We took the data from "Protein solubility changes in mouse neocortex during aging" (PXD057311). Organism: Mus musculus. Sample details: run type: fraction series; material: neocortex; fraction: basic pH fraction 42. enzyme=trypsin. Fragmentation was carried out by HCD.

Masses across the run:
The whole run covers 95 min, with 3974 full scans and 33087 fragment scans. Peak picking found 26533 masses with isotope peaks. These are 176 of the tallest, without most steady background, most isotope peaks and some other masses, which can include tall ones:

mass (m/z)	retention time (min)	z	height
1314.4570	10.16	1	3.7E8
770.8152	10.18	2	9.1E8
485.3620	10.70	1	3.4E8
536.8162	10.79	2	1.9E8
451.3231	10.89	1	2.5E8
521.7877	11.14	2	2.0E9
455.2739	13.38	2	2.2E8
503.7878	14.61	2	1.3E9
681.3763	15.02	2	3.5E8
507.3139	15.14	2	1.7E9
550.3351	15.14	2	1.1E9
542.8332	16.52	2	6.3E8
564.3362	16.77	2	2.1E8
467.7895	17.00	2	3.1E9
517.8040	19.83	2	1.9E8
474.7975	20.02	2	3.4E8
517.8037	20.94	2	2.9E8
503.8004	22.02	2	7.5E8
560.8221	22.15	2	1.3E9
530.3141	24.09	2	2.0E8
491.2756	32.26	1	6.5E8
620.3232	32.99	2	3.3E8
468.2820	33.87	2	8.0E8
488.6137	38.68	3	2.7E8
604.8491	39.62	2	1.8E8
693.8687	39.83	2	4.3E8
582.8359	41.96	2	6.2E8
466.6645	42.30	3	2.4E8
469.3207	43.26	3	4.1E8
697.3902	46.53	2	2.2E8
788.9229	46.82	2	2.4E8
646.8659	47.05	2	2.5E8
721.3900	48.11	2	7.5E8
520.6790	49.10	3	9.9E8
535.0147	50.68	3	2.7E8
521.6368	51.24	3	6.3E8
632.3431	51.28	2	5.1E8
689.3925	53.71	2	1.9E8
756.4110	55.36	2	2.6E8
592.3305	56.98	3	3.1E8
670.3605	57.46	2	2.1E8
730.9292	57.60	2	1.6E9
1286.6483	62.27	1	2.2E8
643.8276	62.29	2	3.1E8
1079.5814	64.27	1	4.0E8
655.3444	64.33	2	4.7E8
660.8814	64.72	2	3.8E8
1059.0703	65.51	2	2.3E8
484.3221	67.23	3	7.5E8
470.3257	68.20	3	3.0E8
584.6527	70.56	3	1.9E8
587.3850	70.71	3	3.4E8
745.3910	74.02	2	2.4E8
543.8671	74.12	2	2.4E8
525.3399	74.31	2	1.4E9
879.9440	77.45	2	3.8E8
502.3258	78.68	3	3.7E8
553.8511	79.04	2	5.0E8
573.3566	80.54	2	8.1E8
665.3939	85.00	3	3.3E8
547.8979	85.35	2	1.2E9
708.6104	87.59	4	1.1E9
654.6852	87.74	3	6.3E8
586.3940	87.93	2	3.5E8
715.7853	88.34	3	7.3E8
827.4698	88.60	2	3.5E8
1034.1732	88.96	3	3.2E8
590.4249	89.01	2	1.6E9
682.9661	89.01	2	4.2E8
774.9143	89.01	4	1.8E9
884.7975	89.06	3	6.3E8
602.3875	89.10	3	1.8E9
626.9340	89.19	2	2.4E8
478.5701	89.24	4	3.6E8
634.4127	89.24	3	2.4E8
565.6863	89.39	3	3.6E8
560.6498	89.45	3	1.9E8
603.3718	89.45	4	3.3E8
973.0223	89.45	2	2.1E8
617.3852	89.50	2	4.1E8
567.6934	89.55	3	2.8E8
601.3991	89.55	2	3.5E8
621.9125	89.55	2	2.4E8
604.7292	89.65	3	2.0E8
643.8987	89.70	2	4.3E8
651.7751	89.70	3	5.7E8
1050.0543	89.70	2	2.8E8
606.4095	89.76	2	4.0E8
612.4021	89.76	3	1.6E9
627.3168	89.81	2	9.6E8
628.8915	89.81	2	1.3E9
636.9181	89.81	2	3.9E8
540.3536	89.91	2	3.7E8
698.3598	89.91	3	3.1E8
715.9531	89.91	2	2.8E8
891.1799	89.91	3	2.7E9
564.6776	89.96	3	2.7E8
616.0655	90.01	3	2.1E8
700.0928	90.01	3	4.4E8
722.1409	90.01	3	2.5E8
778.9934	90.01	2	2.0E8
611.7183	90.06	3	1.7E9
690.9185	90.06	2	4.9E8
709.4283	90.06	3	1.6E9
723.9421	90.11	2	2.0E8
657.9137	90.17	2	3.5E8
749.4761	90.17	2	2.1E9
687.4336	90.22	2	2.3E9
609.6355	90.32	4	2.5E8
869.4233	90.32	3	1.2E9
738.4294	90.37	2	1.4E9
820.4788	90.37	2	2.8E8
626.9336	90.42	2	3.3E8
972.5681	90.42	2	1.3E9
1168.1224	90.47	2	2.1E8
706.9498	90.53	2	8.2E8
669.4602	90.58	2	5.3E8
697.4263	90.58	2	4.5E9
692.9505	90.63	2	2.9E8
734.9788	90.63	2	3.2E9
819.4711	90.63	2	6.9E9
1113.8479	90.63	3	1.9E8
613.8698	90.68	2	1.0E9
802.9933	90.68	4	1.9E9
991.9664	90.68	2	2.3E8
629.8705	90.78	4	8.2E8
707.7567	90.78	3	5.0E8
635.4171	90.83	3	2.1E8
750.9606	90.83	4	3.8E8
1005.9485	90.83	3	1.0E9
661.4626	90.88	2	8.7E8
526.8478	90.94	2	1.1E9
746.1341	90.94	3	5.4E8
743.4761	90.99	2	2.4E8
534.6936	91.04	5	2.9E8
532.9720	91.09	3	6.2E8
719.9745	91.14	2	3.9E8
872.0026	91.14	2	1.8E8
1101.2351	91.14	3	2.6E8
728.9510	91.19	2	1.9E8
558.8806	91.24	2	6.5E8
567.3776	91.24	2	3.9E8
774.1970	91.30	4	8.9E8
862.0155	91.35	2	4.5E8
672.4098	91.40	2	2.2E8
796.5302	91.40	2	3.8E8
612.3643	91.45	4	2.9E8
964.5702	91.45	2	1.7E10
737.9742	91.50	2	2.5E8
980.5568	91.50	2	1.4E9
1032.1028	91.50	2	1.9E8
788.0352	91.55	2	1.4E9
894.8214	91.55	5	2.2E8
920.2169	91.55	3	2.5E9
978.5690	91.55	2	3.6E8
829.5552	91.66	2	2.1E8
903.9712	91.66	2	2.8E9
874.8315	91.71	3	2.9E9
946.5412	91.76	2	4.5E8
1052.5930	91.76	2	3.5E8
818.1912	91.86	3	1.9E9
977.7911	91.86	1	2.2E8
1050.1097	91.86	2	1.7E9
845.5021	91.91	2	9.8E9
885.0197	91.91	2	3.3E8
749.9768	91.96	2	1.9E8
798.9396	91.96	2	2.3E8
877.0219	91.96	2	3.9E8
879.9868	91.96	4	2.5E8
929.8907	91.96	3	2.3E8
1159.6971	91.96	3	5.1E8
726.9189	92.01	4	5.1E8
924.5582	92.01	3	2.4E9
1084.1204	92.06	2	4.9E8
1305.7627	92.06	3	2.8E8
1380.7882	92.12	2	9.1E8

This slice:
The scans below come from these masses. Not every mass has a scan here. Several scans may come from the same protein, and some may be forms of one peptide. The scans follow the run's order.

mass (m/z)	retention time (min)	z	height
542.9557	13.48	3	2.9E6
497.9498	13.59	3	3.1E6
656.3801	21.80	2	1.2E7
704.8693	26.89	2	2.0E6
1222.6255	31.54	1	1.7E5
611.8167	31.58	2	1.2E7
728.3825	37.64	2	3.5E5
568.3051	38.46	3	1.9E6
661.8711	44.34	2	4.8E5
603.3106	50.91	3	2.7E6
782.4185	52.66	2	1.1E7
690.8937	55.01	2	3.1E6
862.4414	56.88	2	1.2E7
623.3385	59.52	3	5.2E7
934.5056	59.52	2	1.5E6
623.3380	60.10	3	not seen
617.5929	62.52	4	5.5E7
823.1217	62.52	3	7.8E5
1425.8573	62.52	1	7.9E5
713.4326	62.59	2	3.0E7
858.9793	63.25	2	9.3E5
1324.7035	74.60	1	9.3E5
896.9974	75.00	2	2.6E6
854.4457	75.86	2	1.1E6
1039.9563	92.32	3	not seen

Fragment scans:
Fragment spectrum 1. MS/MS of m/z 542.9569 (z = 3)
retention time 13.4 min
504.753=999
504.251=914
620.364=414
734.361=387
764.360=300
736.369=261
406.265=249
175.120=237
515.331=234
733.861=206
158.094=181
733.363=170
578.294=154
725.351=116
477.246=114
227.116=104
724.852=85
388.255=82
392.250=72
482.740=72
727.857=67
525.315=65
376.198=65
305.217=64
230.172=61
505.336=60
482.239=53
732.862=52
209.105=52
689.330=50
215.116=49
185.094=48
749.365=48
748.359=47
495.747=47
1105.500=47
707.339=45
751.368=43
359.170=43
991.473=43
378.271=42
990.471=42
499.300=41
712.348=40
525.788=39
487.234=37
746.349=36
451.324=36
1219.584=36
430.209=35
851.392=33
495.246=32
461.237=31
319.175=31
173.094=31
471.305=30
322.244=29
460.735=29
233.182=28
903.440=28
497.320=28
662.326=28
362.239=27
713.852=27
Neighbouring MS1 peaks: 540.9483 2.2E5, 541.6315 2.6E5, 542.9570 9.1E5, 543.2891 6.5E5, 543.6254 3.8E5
Possible peptides:
  (tmtpro)-SLDSRGETTGSGR (99%)
What each peak is: 175.120 = y1; 319.175 = y3; 376.198 = y4; 477.246 = y5; 578.294 = y6; 707.339 = y7; 764.360 = y8; 460.735 = y9^2; 504.251 = y10^2; 392.250 = b1; 505.336 = b2; 620.364 = b3; 158.094 = y1-NH3; 215.116 = y2-NH3; 359.170 = y4-NH3; 689.330 = y7-H2O; 746.349 = y8-H2O; 903.440 = y9-NH3; 990.471 = y10-NH3; 495.246 = y10-H2O^2; 1105.500 = y11-NH3; 430.209 = int(SRGE); 305.217 = intact tag; 461.237 = y9^2 isotope; 504.753 = y10^2 isotope; 991.473 = y10-NH3 isotope

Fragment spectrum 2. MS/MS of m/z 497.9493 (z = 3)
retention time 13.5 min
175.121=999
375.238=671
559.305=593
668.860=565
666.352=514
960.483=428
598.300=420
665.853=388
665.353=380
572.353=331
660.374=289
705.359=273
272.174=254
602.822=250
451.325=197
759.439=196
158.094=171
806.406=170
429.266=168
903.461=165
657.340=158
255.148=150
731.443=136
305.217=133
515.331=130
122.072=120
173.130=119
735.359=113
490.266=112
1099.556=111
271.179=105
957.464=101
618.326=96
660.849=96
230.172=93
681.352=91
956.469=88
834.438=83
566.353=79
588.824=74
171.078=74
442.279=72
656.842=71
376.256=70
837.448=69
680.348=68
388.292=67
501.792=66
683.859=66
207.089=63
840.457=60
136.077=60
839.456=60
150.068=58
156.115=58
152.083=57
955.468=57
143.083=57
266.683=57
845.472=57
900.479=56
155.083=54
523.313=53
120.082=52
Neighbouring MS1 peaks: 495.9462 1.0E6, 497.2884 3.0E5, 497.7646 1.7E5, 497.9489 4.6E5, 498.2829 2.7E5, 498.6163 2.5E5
Possible peptides:
  (tmtpro)-ARGPTSQDSIR (99%)
What each peak is: 175.121 = y1; 375.238 = y3; 490.266 = y4; 618.326 = y5; 705.359 = y6; 806.406 = y7; 903.461 = y8; 960.483 = y9; 376.256 = b1; 266.683 = b2^2; 501.792 = b7^2; 559.305 = b8^2; 602.822 = b9^2; 158.094 = y1-NH3; 271.179 = y2-NH3; 1099.556 = y10-NH3; 515.331 = b2-NH3; 572.353 = b3-NH3; 155.083 = int(GP); 305.217 = intact tag

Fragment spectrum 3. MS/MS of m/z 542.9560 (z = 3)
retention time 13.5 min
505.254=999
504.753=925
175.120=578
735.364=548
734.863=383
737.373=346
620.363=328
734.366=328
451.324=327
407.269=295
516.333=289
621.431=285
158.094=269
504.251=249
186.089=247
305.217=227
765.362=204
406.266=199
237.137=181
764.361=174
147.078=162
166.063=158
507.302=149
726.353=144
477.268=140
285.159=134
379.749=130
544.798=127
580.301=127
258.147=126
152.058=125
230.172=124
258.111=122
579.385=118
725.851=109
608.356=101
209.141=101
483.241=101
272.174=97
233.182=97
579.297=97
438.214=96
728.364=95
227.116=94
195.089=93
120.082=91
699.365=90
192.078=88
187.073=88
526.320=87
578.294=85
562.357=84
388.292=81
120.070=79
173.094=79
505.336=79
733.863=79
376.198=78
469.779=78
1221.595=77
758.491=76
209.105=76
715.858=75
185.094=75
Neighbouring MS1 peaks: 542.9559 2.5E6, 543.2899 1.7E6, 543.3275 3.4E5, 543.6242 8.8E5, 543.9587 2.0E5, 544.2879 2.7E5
Same precursor as scan 1 and at about the same time. Recurring here: that scan's b2, b3, y1, y4, y6, y8 and y10^2.
Possible peptides:
  (tmtpro)-SLDSRGETTGSGR (99%)
What each peak is: 175.120 = y1; 376.198 = y4; 578.294 = y6; 764.361 = y8; 504.251 = y10^2; 505.336 = b2; 620.363 = b3; 158.094 = y1-NH3; 305.217 = intact tag

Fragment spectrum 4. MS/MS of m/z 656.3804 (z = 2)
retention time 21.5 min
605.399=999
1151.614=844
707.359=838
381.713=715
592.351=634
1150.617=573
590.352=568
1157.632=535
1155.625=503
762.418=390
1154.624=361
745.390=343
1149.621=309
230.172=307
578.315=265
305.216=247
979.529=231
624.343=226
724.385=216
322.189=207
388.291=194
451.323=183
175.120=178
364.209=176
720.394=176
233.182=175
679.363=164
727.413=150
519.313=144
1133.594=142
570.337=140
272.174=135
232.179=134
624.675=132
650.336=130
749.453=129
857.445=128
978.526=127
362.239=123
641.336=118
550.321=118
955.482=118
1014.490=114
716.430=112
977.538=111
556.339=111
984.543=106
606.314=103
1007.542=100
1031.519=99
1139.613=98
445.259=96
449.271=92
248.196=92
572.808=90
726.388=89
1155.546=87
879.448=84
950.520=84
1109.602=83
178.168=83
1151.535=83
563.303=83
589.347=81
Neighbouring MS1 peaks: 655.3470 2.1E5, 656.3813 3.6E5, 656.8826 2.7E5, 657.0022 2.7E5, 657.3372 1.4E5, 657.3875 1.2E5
Possible peptides:
  (tmtpro)-GSEEPGK(tmtpro) (98%)
What each peak is: 451.323 = y1; 605.399 = y3; 950.520 = y6; 362.239 = b1; 449.271 = b2; 578.315 = b3; 707.359 = b4; 716.430 = y4-H2O; 550.321 = a3; 679.363 = a4; 305.216 = intact tag

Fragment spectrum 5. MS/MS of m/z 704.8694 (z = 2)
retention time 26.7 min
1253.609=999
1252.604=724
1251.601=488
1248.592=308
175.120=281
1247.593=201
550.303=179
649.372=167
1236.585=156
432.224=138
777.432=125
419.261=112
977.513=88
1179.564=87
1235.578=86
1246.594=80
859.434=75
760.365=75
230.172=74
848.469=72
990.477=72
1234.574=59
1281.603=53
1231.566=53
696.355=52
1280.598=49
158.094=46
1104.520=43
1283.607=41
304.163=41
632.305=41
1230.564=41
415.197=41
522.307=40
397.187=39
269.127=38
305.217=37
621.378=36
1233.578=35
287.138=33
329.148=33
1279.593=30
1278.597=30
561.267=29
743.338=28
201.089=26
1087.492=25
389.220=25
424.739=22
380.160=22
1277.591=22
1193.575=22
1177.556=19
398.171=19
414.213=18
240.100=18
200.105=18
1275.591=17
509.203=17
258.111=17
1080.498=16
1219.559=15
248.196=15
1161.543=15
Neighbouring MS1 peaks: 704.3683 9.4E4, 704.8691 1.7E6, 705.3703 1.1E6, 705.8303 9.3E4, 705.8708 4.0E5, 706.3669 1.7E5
Possible peptides:
  (tmtpro)-NMVQAEQER (99%)
What each peak is: 175.120 = y1; 304.163 = y2; 432.224 = y3; 561.267 = y4; 632.305 = y5; 760.365 = y6; 859.434 = y7; 990.477 = y8; 419.261 = b1; 550.303 = b2; 649.372 = b3; 777.432 = b4; 848.469 = b5; 977.513 = b6; 158.094 = y1-NH3; 287.138 = y2-NH3; 414.213 = y3-H2O; 415.197 = y3-NH3; 743.338 = y6-NH3; 522.307 = a2; 621.378 = a3; 696.355 = prec-NH3^2; 329.148 = int(QAE); 305.217 = intact tag

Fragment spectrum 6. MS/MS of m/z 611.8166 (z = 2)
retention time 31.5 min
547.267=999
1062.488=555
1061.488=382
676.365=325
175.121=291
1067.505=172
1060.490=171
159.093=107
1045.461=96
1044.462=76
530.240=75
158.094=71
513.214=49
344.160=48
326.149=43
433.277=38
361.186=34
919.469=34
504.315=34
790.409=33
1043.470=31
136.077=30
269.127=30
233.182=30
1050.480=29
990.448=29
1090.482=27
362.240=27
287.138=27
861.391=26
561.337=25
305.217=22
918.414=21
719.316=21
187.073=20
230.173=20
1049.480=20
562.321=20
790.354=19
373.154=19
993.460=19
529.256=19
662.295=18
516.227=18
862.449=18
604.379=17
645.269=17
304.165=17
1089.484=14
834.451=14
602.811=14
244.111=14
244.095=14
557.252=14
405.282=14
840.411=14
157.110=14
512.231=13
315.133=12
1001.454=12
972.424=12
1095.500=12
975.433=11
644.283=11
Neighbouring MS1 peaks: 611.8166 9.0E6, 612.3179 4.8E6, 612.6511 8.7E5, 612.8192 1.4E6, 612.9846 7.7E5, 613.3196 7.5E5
Possible peptides:
  (tmtpro)-GAAGDWGER (99%)
What each peak is: 175.121 = y1; 304.165 = y2; 361.186 = y3; 547.267 = y4; 662.295 = y5; 719.316 = y6; 790.354 = y7; 861.391 = y8; 362.240 = b1; 433.277 = b2; 504.315 = b3; 561.337 = b4; 676.365 = b5; 862.449 = b6; 919.469 = b7; 157.110 = y1-H2O; 158.094 = y1-NH3; 287.138 = y2-NH3; 344.160 = y3-NH3; 529.256 = y4-H2O; 530.240 = y4-NH3; 644.283 = y5-H2O; 645.269 = y5-NH3; 405.282 = a2; 834.451 = a6; 602.811 = prec-H2O^2; 187.073 = int(GE); 244.095 = int(AGD); 244.111 = int(WG); 315.133 = int(AAGD); 373.154 = int(WGE); 159.093 = W immonium; 305.217 = intact tag

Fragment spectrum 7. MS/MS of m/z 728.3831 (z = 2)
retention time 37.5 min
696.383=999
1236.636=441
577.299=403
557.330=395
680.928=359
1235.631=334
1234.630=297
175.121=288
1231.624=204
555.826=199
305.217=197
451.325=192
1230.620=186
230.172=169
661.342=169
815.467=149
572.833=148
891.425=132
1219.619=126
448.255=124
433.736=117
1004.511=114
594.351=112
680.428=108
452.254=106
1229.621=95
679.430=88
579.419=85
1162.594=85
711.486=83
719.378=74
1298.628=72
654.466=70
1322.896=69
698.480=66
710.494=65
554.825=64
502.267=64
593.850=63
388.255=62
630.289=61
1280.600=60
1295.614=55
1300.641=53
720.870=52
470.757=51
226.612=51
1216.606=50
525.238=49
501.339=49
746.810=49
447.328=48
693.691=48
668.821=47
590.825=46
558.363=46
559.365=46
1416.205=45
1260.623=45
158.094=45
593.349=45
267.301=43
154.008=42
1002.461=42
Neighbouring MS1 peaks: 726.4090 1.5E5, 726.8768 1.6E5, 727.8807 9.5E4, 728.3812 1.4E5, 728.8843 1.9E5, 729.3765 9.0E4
Possible peptides:
  (tmtpro)-M(ox)LGAADESSVR (99%)
What each peak is: 175.121 = y1; 448.255 = y4; 577.299 = y5; 891.425 = y9; 1004.511 = y10; 452.254 = b1; 158.094 = y1-NH3; 501.339 = b2-CH4SO; 558.363 = b3-CH4SO; 815.467 = b6-CH4SO; 696.383 = prec-CH4SO^2; 719.378 = prec-H2O^2; 305.217 = intact tag

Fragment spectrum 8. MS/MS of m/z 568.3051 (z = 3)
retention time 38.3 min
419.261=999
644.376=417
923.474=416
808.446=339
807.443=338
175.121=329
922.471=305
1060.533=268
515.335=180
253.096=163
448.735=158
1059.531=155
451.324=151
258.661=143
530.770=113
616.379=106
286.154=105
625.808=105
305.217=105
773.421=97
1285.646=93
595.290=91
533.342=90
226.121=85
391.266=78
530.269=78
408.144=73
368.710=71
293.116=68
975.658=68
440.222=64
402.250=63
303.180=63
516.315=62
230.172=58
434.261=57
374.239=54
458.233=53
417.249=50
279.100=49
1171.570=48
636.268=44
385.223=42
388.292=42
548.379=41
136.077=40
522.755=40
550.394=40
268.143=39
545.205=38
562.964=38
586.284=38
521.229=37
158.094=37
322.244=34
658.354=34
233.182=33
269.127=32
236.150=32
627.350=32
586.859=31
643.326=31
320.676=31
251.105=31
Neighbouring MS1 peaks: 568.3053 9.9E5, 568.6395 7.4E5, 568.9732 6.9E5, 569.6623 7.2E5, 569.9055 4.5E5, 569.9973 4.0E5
Possible peptides:
  (tmtpro)-NPQHDYELVQR (99%)
What each peak is: 175.121 = y1; 303.180 = y2; 402.250 = y3; 515.335 = y4; 807.443 = y6; 922.471 = y7; 419.261 = b1; 516.315 = b2; 644.376 = b3; 448.735 = b5^2; 1059.531 = b6; 530.269 = b6^2; 158.094 = y1-NH3; 286.154 = y2-NH3; 385.223 = y3-NH3; 627.350 = b3-NH3; 440.222 = b5-NH3^2; 391.266 = a1; 616.379 = a3; 226.121 = int(PQ); 251.105 = int(DY-CO); 253.096 = int(HD); 279.100 = int(DY); 293.116 = int(YE); 408.144 = int(DYE); 521.229 = int(DYEL); 545.205 = int(HDYE); 136.077 = Y immonium; 305.217 = intact tag; 808.446 = y6 isotope

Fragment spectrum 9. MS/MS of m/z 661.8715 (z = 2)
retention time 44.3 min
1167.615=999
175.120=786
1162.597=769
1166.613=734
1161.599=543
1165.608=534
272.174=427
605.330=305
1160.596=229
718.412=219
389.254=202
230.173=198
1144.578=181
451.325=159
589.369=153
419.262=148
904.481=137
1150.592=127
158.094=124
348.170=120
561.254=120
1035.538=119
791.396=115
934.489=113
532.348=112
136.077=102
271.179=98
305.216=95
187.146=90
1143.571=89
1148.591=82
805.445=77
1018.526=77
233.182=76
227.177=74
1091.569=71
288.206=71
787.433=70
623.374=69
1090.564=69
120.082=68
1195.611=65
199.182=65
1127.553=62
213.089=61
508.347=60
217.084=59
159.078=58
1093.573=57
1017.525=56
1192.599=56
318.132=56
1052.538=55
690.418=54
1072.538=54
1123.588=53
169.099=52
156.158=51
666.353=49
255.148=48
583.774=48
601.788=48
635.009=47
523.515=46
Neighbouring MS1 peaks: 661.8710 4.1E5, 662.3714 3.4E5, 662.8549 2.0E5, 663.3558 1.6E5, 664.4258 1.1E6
Possible peptides:
  (tmtpro)-NLGESETLR (99%)
What each peak is: 175.120 = y1; 288.206 = y2; 389.254 = y3; 605.330 = y5; 791.396 = y7; 904.481 = y8; 419.262 = b1; 532.348 = b2; 589.369 = b3; 718.412 = b4; 805.445 = b5; 934.489 = b6; 1035.538 = b7; 158.094 = y1-NH3; 271.179 = y2-NH3; 787.433 = b5-H2O; 1017.525 = b7-H2O; 690.418 = a4; 318.132 = int(SET); 305.216 = intact tag

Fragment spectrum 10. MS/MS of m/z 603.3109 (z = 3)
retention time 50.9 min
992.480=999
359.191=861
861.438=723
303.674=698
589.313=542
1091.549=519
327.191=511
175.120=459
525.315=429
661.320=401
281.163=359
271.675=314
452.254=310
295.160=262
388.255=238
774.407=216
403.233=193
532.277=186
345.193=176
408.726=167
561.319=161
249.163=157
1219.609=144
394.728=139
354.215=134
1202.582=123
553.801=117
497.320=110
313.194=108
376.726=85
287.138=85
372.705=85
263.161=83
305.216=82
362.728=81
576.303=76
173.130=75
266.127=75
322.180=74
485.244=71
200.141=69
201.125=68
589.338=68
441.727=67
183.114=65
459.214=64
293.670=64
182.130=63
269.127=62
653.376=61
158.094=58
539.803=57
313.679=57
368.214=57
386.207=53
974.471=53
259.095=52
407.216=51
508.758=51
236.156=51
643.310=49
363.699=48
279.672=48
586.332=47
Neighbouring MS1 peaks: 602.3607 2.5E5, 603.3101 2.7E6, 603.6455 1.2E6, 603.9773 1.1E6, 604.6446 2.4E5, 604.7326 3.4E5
Possible peptides:
  (tmtpro)-M(ox)HQVMSIEEVER (99%)
What each peak is: 175.120 = y1; 403.233 = y3; 532.277 = y4; 661.320 = y5; 774.407 = y6; 861.438 = y7; 992.480 = y8; 1091.549 = y9; 1219.609 = y10; 452.254 = b1; 589.313 = b2; 295.160 = b2^2; 359.191 = b3^2; 408.726 = b4^2; 158.094 = y1-NH3; 287.138 = y2-NH3; 386.207 = y3-NH3; 643.310 = y5-H2O; 974.471 = y8-H2O; 1202.582 = y10-NH3; 525.315 = b2-CH4SO; 653.376 = b3-CH4SO; 508.758 = b6-H2O^2; 561.319 = a2; 173.130 = int(SI-CO); 183.114 = int(SI-H2O); 201.125 = int(SI); 259.095 = int(EE); 266.127 = int(HQ); 459.214 = int(SIEE); 305.216 = intact tag

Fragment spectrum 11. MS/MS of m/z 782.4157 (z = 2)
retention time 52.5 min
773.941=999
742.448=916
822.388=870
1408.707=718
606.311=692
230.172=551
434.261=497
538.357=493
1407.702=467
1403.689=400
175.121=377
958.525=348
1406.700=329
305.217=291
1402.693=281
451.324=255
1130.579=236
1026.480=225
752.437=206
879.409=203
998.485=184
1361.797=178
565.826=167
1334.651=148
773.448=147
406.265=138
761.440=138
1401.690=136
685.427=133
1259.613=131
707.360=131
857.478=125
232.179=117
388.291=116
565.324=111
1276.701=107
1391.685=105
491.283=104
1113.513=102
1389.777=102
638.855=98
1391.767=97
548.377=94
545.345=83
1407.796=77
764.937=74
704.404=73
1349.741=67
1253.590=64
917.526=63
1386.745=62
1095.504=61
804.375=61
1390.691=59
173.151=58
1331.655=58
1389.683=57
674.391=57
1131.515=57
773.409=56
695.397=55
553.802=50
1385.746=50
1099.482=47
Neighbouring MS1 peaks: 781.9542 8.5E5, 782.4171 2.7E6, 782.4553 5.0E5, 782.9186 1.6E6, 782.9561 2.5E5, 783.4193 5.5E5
Possible peptides:
  (tmtpro)-EGDTDGFSK(tmtpro) (99%)
What each peak is: 451.324 = y1; 538.357 = y2; 685.427 = y3; 742.448 = y4; 857.478 = y5; 958.525 = y6; 1130.579 = y8; 434.261 = b1; 491.283 = b2; 606.311 = b3; 707.360 = b4; 822.388 = b5; 879.409 = b6; 1026.480 = b7; 1113.513 = b8; 804.375 = b5-H2O; 1095.504 = b8-H2O; 406.265 = a1; 998.485 = a7; 773.409 = prec-H2O^2; 305.217 = intact tag

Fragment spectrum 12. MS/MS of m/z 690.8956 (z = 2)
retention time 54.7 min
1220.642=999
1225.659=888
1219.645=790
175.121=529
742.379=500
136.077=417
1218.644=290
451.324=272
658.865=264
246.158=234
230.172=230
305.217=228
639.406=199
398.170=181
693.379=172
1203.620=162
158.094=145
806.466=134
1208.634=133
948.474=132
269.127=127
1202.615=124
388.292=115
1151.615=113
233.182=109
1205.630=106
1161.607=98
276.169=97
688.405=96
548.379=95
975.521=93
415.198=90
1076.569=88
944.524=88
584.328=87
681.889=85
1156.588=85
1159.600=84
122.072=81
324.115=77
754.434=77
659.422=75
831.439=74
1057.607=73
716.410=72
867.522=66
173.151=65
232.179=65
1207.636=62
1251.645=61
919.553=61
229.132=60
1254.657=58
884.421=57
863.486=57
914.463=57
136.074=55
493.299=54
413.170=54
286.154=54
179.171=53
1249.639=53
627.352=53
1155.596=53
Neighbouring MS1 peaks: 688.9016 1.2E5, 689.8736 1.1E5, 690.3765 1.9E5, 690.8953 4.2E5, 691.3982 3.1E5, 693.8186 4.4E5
Possible peptides:
  (tmtpro)-TSAEIISEAR (99%)
What each peak is: 175.121 = y1; 246.158 = y2; 688.405 = y6; 975.521 = y9; 493.299 = b2; 693.379 = b4; 806.466 = b5; 919.553 = b6; 158.094 = y1-NH3; 229.132 = y2-NH3; 681.889 = prec-H2O^2; 305.217 = intact tag

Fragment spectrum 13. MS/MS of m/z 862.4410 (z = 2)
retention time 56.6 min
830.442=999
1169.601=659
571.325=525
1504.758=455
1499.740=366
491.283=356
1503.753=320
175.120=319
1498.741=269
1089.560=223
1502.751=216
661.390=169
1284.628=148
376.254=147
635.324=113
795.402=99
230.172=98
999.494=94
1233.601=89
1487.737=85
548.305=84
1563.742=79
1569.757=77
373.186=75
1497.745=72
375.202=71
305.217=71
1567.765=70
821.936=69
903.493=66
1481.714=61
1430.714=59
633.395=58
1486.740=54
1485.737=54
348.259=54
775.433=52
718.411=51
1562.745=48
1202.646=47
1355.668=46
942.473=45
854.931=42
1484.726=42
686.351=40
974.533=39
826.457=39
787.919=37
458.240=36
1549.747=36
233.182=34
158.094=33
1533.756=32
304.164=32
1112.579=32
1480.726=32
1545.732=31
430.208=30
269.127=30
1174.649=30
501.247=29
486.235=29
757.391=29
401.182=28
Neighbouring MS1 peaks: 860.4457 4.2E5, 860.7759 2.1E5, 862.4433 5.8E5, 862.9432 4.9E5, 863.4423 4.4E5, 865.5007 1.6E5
Possible peptides:
  (tmtpro)-ADGLGGQADLM(ox)AER (99%)
What each peak is: 175.120 = y1; 304.164 = y2; 375.202 = y3; 635.324 = y5; 1233.601 = y12; 376.254 = b1; 491.283 = b2; 548.305 = b3; 661.390 = b4; 718.411 = b5; 775.433 = b6; 903.493 = b7; 974.533 = b8; 1089.560 = b9; 1202.646 = b10; 158.094 = y1-NH3; 458.240 = y4-CH4SO; 571.325 = y5-CH4SO; 686.351 = y6-CH4SO; 757.391 = y7-CH4SO; 942.473 = y9-CH4SO; 999.494 = y10-CH4SO; 1112.579 = y11-CH4SO; 1169.601 = y12-CH4SO; 1284.628 = y13-CH4SO; 348.259 = a1; 633.395 = a4; 1174.649 = a10; 830.442 = prec-CH4SO^2; 305.217 = intact tag

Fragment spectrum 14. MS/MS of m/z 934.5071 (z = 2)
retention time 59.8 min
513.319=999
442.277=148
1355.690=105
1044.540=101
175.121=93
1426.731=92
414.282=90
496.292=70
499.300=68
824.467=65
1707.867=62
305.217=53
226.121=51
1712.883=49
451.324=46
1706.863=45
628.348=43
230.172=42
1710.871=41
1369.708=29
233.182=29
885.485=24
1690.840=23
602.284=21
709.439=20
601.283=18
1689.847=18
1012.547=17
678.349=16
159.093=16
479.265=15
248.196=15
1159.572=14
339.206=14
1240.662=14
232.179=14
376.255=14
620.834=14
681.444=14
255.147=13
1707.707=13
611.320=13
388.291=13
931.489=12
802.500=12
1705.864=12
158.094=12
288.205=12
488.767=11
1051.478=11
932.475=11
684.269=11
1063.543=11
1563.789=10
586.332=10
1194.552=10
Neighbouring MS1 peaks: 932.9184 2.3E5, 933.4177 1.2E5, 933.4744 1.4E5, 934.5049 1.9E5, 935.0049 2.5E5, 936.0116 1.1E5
Possible peptides:
  (tmtpro)-HGPLDTSVEDPQLR (99%)
What each peak is: 175.121 = y1; 288.205 = y2; 513.319 = y4; 628.348 = y5; 1044.540 = y9; 1159.572 = y10; 1369.708 = y12; 1426.731 = y13; 442.277 = b1; 499.300 = b2; 709.439 = b4; 824.467 = b5; 1012.547 = b7; 1240.662 = b9; 620.834 = b9^2; 1355.690 = b10; 678.349 = b10^2; 158.094 = y1-NH3; 496.292 = y4-NH3; 611.320 = y5-NH3; 1563.789 = b12-NH3; 414.282 = a1; 681.444 = a4; 226.121 = int(PQ); 339.206 = int(PQL); 305.217 = intact tag

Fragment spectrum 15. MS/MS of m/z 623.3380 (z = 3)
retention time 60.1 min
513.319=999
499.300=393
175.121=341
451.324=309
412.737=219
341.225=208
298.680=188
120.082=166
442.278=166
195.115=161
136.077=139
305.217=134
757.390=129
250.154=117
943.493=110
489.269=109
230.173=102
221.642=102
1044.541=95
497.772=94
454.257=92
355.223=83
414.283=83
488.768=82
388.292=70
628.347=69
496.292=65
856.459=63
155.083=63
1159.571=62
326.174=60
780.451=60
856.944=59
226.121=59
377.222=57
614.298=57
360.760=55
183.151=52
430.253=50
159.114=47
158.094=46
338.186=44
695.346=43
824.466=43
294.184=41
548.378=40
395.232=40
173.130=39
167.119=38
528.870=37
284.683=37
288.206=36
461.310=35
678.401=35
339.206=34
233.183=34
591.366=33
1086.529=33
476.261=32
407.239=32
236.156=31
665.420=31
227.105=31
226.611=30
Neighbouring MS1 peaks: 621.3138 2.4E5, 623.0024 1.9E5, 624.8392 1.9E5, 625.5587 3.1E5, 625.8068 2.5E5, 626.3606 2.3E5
The same neutral mass as scan 14, in a different charge state and at about the same time. Recurring here: scan 14's b2, b5, y1, y2, y4, y5, y9 and y10.
Possible peptides:
  (tmtpro)-HGPLDTSVEDPQLR (99%)
What each peak is: 175.121 = y1; 288.206 = y2; 513.319 = y4; 628.347 = y5; 757.390 = y6; 856.459 = y7; 943.493 = y8; 1044.541 = y9; 1159.571 = y10; 442.278 = b1; 221.642 = b1^2; 499.300 = b2; 250.154 = b2^2; 298.680 = b3^2; 355.223 = b4^2; 824.466 = b5; 412.737 = b5^2; 158.094 = y1-NH3; 496.292 = y4-NH3; 454.257 = b6-H2O^2; 497.772 = b7-H2O^2; 414.283 = a1; 155.083 = int(GP); 226.121 = int(PQ); 326.174 = int(PLD); 339.206 = int(PQL); 305.217 = intact tag

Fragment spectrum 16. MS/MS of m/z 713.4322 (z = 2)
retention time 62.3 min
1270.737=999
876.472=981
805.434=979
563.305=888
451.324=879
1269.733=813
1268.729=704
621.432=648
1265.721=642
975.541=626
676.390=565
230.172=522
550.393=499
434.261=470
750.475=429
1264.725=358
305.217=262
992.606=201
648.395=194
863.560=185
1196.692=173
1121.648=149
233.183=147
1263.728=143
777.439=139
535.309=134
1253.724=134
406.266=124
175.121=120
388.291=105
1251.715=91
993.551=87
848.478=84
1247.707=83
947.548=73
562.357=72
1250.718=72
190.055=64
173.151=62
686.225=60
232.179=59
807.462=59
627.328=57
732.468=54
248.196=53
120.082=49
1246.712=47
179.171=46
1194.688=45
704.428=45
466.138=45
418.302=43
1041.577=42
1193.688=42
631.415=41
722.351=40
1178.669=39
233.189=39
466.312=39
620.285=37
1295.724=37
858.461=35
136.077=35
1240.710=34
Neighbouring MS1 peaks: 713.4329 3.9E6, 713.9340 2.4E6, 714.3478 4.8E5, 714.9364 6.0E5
Possible peptides:
  (tmtpro)-EEIEAVK(tmtpro) (85%)
  (tmtpro)-EELEAVK(tmtpro) (15%)
What each peak is, assuming the first: 451.324 = y1; 550.393 = y2; 621.432 = y3; 750.475 = y4; 863.560 = y5; 992.606 = y6; 434.261 = b1; 563.305 = b2; 676.390 = b3; 805.434 = b4; 876.472 = b5; 975.541 = b6; 732.468 = y4-H2O; 858.461 = b5-H2O; 406.266 = a1; 535.309 = a2; 648.395 = a3; 777.439 = a4; 848.478 = a5; 947.548 = a6; 704.428 = prec-H2O^2; 305.217 = intact tag

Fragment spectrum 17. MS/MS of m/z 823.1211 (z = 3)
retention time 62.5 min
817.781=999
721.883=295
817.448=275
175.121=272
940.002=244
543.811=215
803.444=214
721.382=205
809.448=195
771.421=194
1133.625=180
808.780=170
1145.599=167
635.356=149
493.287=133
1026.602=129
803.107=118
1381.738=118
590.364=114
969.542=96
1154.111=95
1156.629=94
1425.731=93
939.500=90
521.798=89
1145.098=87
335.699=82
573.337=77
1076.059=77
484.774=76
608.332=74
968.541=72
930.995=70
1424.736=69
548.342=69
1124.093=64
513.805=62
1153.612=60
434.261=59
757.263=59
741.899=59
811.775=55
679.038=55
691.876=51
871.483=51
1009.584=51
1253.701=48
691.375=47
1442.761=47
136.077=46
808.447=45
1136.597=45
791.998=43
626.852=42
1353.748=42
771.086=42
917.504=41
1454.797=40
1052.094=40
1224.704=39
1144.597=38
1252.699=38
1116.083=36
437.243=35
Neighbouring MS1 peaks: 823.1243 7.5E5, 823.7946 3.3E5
Possible peptides:
  (tmtpro)-ERPPIEPEETPPRPSLYR (90%)
What each peak is: 175.121 = y1; 635.356 = y5; 493.287 = y8^2; 543.811 = y9^2; 608.332 = y10^2; 721.382 = y12^2; 939.500 = y16^2; 434.261 = b1; 590.364 = b2; 1026.602 = b6; 513.805 = b6^2; 1252.699 = b8; 626.852 = b8^2; 1381.738 = b9; 691.375 = b9^2; 741.899 = b10^2; 871.483 = y7-NH3; 968.541 = y8-NH3; 484.774 = y8-NH3^2; 1424.736 = y12-NH3; 930.995 = y16-NH3^2; 573.337 = b2-NH3; 335.699 = b3-NH3^2; 1224.704 = a8; 1353.748 = a9; 817.448 = prec-NH3^3; 437.243 = int(PPIE); 136.077 = Y immonium; 691.876 = b9^2 isotope; 721.883 = y12^2 isotope; 1253.701 = b8 isotope; 1425.731 = y12-NH3 isotope

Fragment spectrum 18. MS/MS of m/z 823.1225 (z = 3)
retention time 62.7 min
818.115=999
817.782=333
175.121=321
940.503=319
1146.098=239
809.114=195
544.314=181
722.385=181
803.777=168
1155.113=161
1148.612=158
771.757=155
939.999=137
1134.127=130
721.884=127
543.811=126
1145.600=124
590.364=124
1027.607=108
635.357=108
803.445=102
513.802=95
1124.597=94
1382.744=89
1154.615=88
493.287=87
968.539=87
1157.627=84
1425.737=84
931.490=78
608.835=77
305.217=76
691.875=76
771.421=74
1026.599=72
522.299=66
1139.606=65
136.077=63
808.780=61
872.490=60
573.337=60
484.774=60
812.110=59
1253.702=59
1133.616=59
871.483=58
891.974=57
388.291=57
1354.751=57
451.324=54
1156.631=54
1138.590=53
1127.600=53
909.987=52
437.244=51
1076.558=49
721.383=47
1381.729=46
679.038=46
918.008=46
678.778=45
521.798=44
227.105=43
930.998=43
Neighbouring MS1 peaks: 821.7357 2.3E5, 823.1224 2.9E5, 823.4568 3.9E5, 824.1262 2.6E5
Same precursor as scan 17 and at about the same time. Shared peaks include scan 17's b6, b6^2, b9, y1, y5, y8^2, y9^2 and y12^2.
Possible peptides:
  (tmtpro)-ERPPIEPEETPPRPSLYR (90%)
What each peak is: 175.121 = y1; 635.357 = y5; 493.287 = y8^2; 543.811 = y9^2; 721.383 = y12^2; 590.364 = b2; 1026.599 = b6; 513.802 = b6^2; 1381.729 = b9; 871.483 = y7-NH3; 968.539 = y8-NH3; 484.774 = y8-NH3^2; 573.337 = b2-NH3; 136.077 = Y immonium; 305.217 = intact tag; 872.490 = y7-NH3 isotope

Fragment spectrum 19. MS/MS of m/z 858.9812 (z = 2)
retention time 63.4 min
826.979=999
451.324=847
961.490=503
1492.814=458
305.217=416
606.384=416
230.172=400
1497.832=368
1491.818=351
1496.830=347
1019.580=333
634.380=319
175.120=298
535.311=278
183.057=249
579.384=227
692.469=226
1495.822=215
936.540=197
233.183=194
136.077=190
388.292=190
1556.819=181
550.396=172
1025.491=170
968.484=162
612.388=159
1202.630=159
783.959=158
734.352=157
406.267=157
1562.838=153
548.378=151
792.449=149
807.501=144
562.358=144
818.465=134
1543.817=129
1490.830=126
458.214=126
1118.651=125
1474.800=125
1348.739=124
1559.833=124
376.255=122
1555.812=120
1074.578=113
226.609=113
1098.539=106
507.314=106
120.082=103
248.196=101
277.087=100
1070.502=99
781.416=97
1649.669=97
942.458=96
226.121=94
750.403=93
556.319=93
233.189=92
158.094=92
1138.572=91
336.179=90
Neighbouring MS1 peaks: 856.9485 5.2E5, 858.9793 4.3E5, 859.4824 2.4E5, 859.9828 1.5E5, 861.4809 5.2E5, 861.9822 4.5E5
Possible peptides:
  (tmtpro)-TEVM(ox)EDLQK(tmtpro) (99%)
What each peak is: 451.324 = y1; 579.384 = y2; 692.469 = y3; 807.501 = y4; 936.540 = y5; 406.267 = b1; 535.311 = b2; 634.380 = b3; 781.416 = b4; 1025.491 = b6; 1138.572 = b7; 562.358 = y2-NH3; 1019.580 = y6-CH4SO; 1118.651 = y7-CH4SO; 961.490 = b6-CH4SO; 1074.578 = b7-CH4SO; 1202.630 = b8-CH4SO; 507.314 = a2; 606.384 = a3; 826.979 = prec-CH4SO^2; 305.217 = intact tag

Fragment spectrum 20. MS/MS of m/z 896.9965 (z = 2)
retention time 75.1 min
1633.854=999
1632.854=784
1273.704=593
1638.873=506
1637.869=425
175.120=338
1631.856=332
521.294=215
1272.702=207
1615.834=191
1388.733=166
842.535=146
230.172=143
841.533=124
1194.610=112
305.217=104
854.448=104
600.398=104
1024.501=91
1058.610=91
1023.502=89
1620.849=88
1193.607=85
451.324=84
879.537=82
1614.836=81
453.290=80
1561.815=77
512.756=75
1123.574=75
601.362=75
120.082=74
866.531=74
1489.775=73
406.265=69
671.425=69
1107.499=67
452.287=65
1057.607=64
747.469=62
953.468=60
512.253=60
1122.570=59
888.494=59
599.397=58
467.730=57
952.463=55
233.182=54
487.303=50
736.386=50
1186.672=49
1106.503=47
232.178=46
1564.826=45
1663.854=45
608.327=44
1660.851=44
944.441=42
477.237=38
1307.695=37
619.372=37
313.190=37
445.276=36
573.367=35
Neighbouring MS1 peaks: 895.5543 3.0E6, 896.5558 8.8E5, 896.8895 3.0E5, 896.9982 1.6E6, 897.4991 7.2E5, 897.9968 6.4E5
Possible peptides:
  (tmtpro)-TDSQSEAVAIQAIR (99%)
What each peak is: 175.120 = y1; 487.303 = y4; 671.425 = y6; 841.533 = y8; 1057.607 = y10; 1272.702 = y12; 406.265 = b1; 521.294 = b2; 608.327 = b3; 736.386 = b4; 952.463 = b6; 1023.502 = b7; 1122.570 = b8; 1193.607 = b9; 305.217 = intact tag; 953.468 = b6 isotope; 1024.501 = b7 isotope; 1123.574 = b8 isotope; 1194.610 = b9 isotope

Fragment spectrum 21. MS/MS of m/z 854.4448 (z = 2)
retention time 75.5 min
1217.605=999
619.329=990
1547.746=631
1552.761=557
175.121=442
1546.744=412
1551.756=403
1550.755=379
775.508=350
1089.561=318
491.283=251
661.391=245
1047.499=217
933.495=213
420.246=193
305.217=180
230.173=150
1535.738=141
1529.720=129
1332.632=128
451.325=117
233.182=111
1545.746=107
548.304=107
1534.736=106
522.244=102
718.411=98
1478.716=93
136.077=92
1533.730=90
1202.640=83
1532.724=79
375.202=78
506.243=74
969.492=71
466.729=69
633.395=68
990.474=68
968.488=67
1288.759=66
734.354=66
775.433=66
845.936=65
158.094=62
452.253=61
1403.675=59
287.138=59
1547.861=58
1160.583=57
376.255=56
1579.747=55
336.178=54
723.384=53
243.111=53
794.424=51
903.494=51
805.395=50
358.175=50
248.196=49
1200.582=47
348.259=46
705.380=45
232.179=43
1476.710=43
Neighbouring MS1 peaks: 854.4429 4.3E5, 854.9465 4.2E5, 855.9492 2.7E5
Compared with scan 13, this peptide measures about 15.99 Da lighter. The peaks in common include scan 13's b4, b5, b6, b7, b9, b10, y1 and y3. Shifted by that mass: that scan's y5 to 619.329, y12 to 1217.605.
Possible peptides:
  (tmtpro)-ADGLGGQADLMAER (99%)
What each peak is: 175.121 = y1; 375.202 = y3; 506.243 = y4; 619.329 = y5; 734.354 = y6; 805.395 = y7; 990.474 = y9; 1047.499 = y10; 1160.583 = y11; 1217.605 = y12; 1332.632 = y13; 376.255 = b1; 491.283 = b2; 548.304 = b3; 661.391 = b4; 718.411 = b5; 775.433 = b6; 903.494 = b7; 1089.561 = b9; 1202.640 = b10; 158.094 = y1-NH3; 287.138 = y2-NH3; 358.175 = y3-NH3; 1200.582 = y12-NH3; 348.259 = a1; 633.395 = a4; 845.936 = prec-NH3^2; 243.111 = int(GGQ); 305.217 = intact tag

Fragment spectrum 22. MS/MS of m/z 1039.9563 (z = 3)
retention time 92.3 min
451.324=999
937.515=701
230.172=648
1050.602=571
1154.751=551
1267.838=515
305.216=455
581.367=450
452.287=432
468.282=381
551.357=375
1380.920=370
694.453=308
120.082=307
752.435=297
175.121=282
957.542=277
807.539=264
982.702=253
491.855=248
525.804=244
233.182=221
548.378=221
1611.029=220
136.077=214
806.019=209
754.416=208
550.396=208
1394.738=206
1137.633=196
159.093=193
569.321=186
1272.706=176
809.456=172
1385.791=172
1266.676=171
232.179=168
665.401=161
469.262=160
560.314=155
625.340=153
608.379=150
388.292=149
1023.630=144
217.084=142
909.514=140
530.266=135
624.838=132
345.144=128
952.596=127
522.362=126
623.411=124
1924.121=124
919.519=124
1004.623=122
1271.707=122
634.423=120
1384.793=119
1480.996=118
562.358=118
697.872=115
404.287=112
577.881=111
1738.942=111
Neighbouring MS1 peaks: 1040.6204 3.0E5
Possible peptides:
  (tmtpro)-FVGGSGQISEQIMVLLGDK(tmtpro)VK(tmtpro) (99%)
What each peak is: 451.324 = y1; 550.396 = y2; 982.702 = y3; 491.855 = y3^2; 1154.751 = y5; 577.881 = y5^2; 1267.838 = y6; 634.423 = y6^2; 1380.920 = y7; 1611.029 = y9; 806.019 = y9^2; 452.287 = b1; 551.357 = b2; 608.379 = b3; 665.401 = b4; 752.435 = b5; 809.456 = b6; 937.515 = b7; 1050.602 = b8; 1137.633 = b9; 1266.676 = b10; 1394.738 = b11; 217.084 = int(SE); 345.144 = int(SEQ); 120.082 = F immonium; 305.216 = intact tag

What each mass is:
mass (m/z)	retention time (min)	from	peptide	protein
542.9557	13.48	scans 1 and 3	(tmtpro)-SLDSRGETTGSGR	Agap2
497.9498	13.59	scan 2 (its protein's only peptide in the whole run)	(tmtpro)-ARGPTSQDSIR	Ubxn6 (rests on one peptide)
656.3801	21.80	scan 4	(tmtpro)-GSEEPGK(tmtpro)	Agap2
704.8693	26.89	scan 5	(tmtpro)-NMVQAEQER	Htt
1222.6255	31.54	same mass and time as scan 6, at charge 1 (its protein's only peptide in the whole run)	(tmtpro)-GAAGDWGER	Nolc1 (rests on one peptide)
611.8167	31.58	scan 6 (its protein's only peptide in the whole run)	(tmtpro)-GAAGDWGER	Nolc1 (rests on one peptide)
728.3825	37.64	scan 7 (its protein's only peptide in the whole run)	(tmtpro)-M(ox)LGAADESSVR	Kif21a (rests on one peptide)
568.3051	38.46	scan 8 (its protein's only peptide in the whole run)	(tmtpro)-NPQHDYELVQR	Map4k5 (rests on one peptide)
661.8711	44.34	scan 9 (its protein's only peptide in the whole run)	(tmtpro)-NLGESETLR	Znhit3 (rests on one peptide)
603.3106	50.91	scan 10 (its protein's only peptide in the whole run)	(tmtpro)-M(ox)HQVMSIEEVER	Chmp6 (rests on one peptide)
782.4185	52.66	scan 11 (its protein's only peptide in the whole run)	(tmtpro)-EGDTDGFSK(tmtpro)	Ophn1 (rests on one peptide)
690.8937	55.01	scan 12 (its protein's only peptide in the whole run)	(tmtpro)-TSAEIISEAR	Armc2 (rests on one peptide)
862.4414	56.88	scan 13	(tmtpro)-ADGLGGQADLM(ox)AER	Sv2b
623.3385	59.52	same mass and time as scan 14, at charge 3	(tmtpro)-HGPLDTSVEDPQLR	Agap2
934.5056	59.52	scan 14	(tmtpro)-HGPLDTSVEDPQLR	Agap2
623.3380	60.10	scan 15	(tmtpro)-HGPLDTSVEDPQLR	Agap2
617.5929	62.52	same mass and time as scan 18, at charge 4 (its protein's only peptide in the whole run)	(tmtpro)-ERPPIEPEETPPRPSLYR	Agk (rests on one peptide)
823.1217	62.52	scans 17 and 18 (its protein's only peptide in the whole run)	(tmtpro)-ERPPIEPEETPPRPSLYR	Agk (rests on one peptide)
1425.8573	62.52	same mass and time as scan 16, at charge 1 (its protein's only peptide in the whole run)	(tmtpro)-EEIEAVK(tmtpro)	Gda (or a close relative) (rests on one peptide)
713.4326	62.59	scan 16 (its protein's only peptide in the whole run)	(tmtpro)-EEIEAVK(tmtpro)	Gda (or a close relative) (rests on one peptide)
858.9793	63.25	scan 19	(tmtpro)-TEVM(ox)EDLQK(tmtpro)	Sik3
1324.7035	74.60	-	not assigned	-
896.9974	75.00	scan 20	(tmtpro)-TDSQSEAVAIQAIR	Agap2
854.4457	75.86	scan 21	(tmtpro)-ADGLGGQADLMAER	Sv2b
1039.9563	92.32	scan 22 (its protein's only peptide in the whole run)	(tmtpro)-FVGGSGQISEQIMVLLGDK(tmtpro)VK(tmtpro)	Maoa (rests on one peptide)

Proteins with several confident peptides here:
- Scans 1, 3, 4, 14, 15 and 20: 4 peptides of Arf-GAP with GTPase, ANK repeat and PH domain-containing protein 2 (Agap2, Q3UHD9). These scans cover residues 57-63, 656-668, 919-932 and 1073-1086 of its 1186 residues.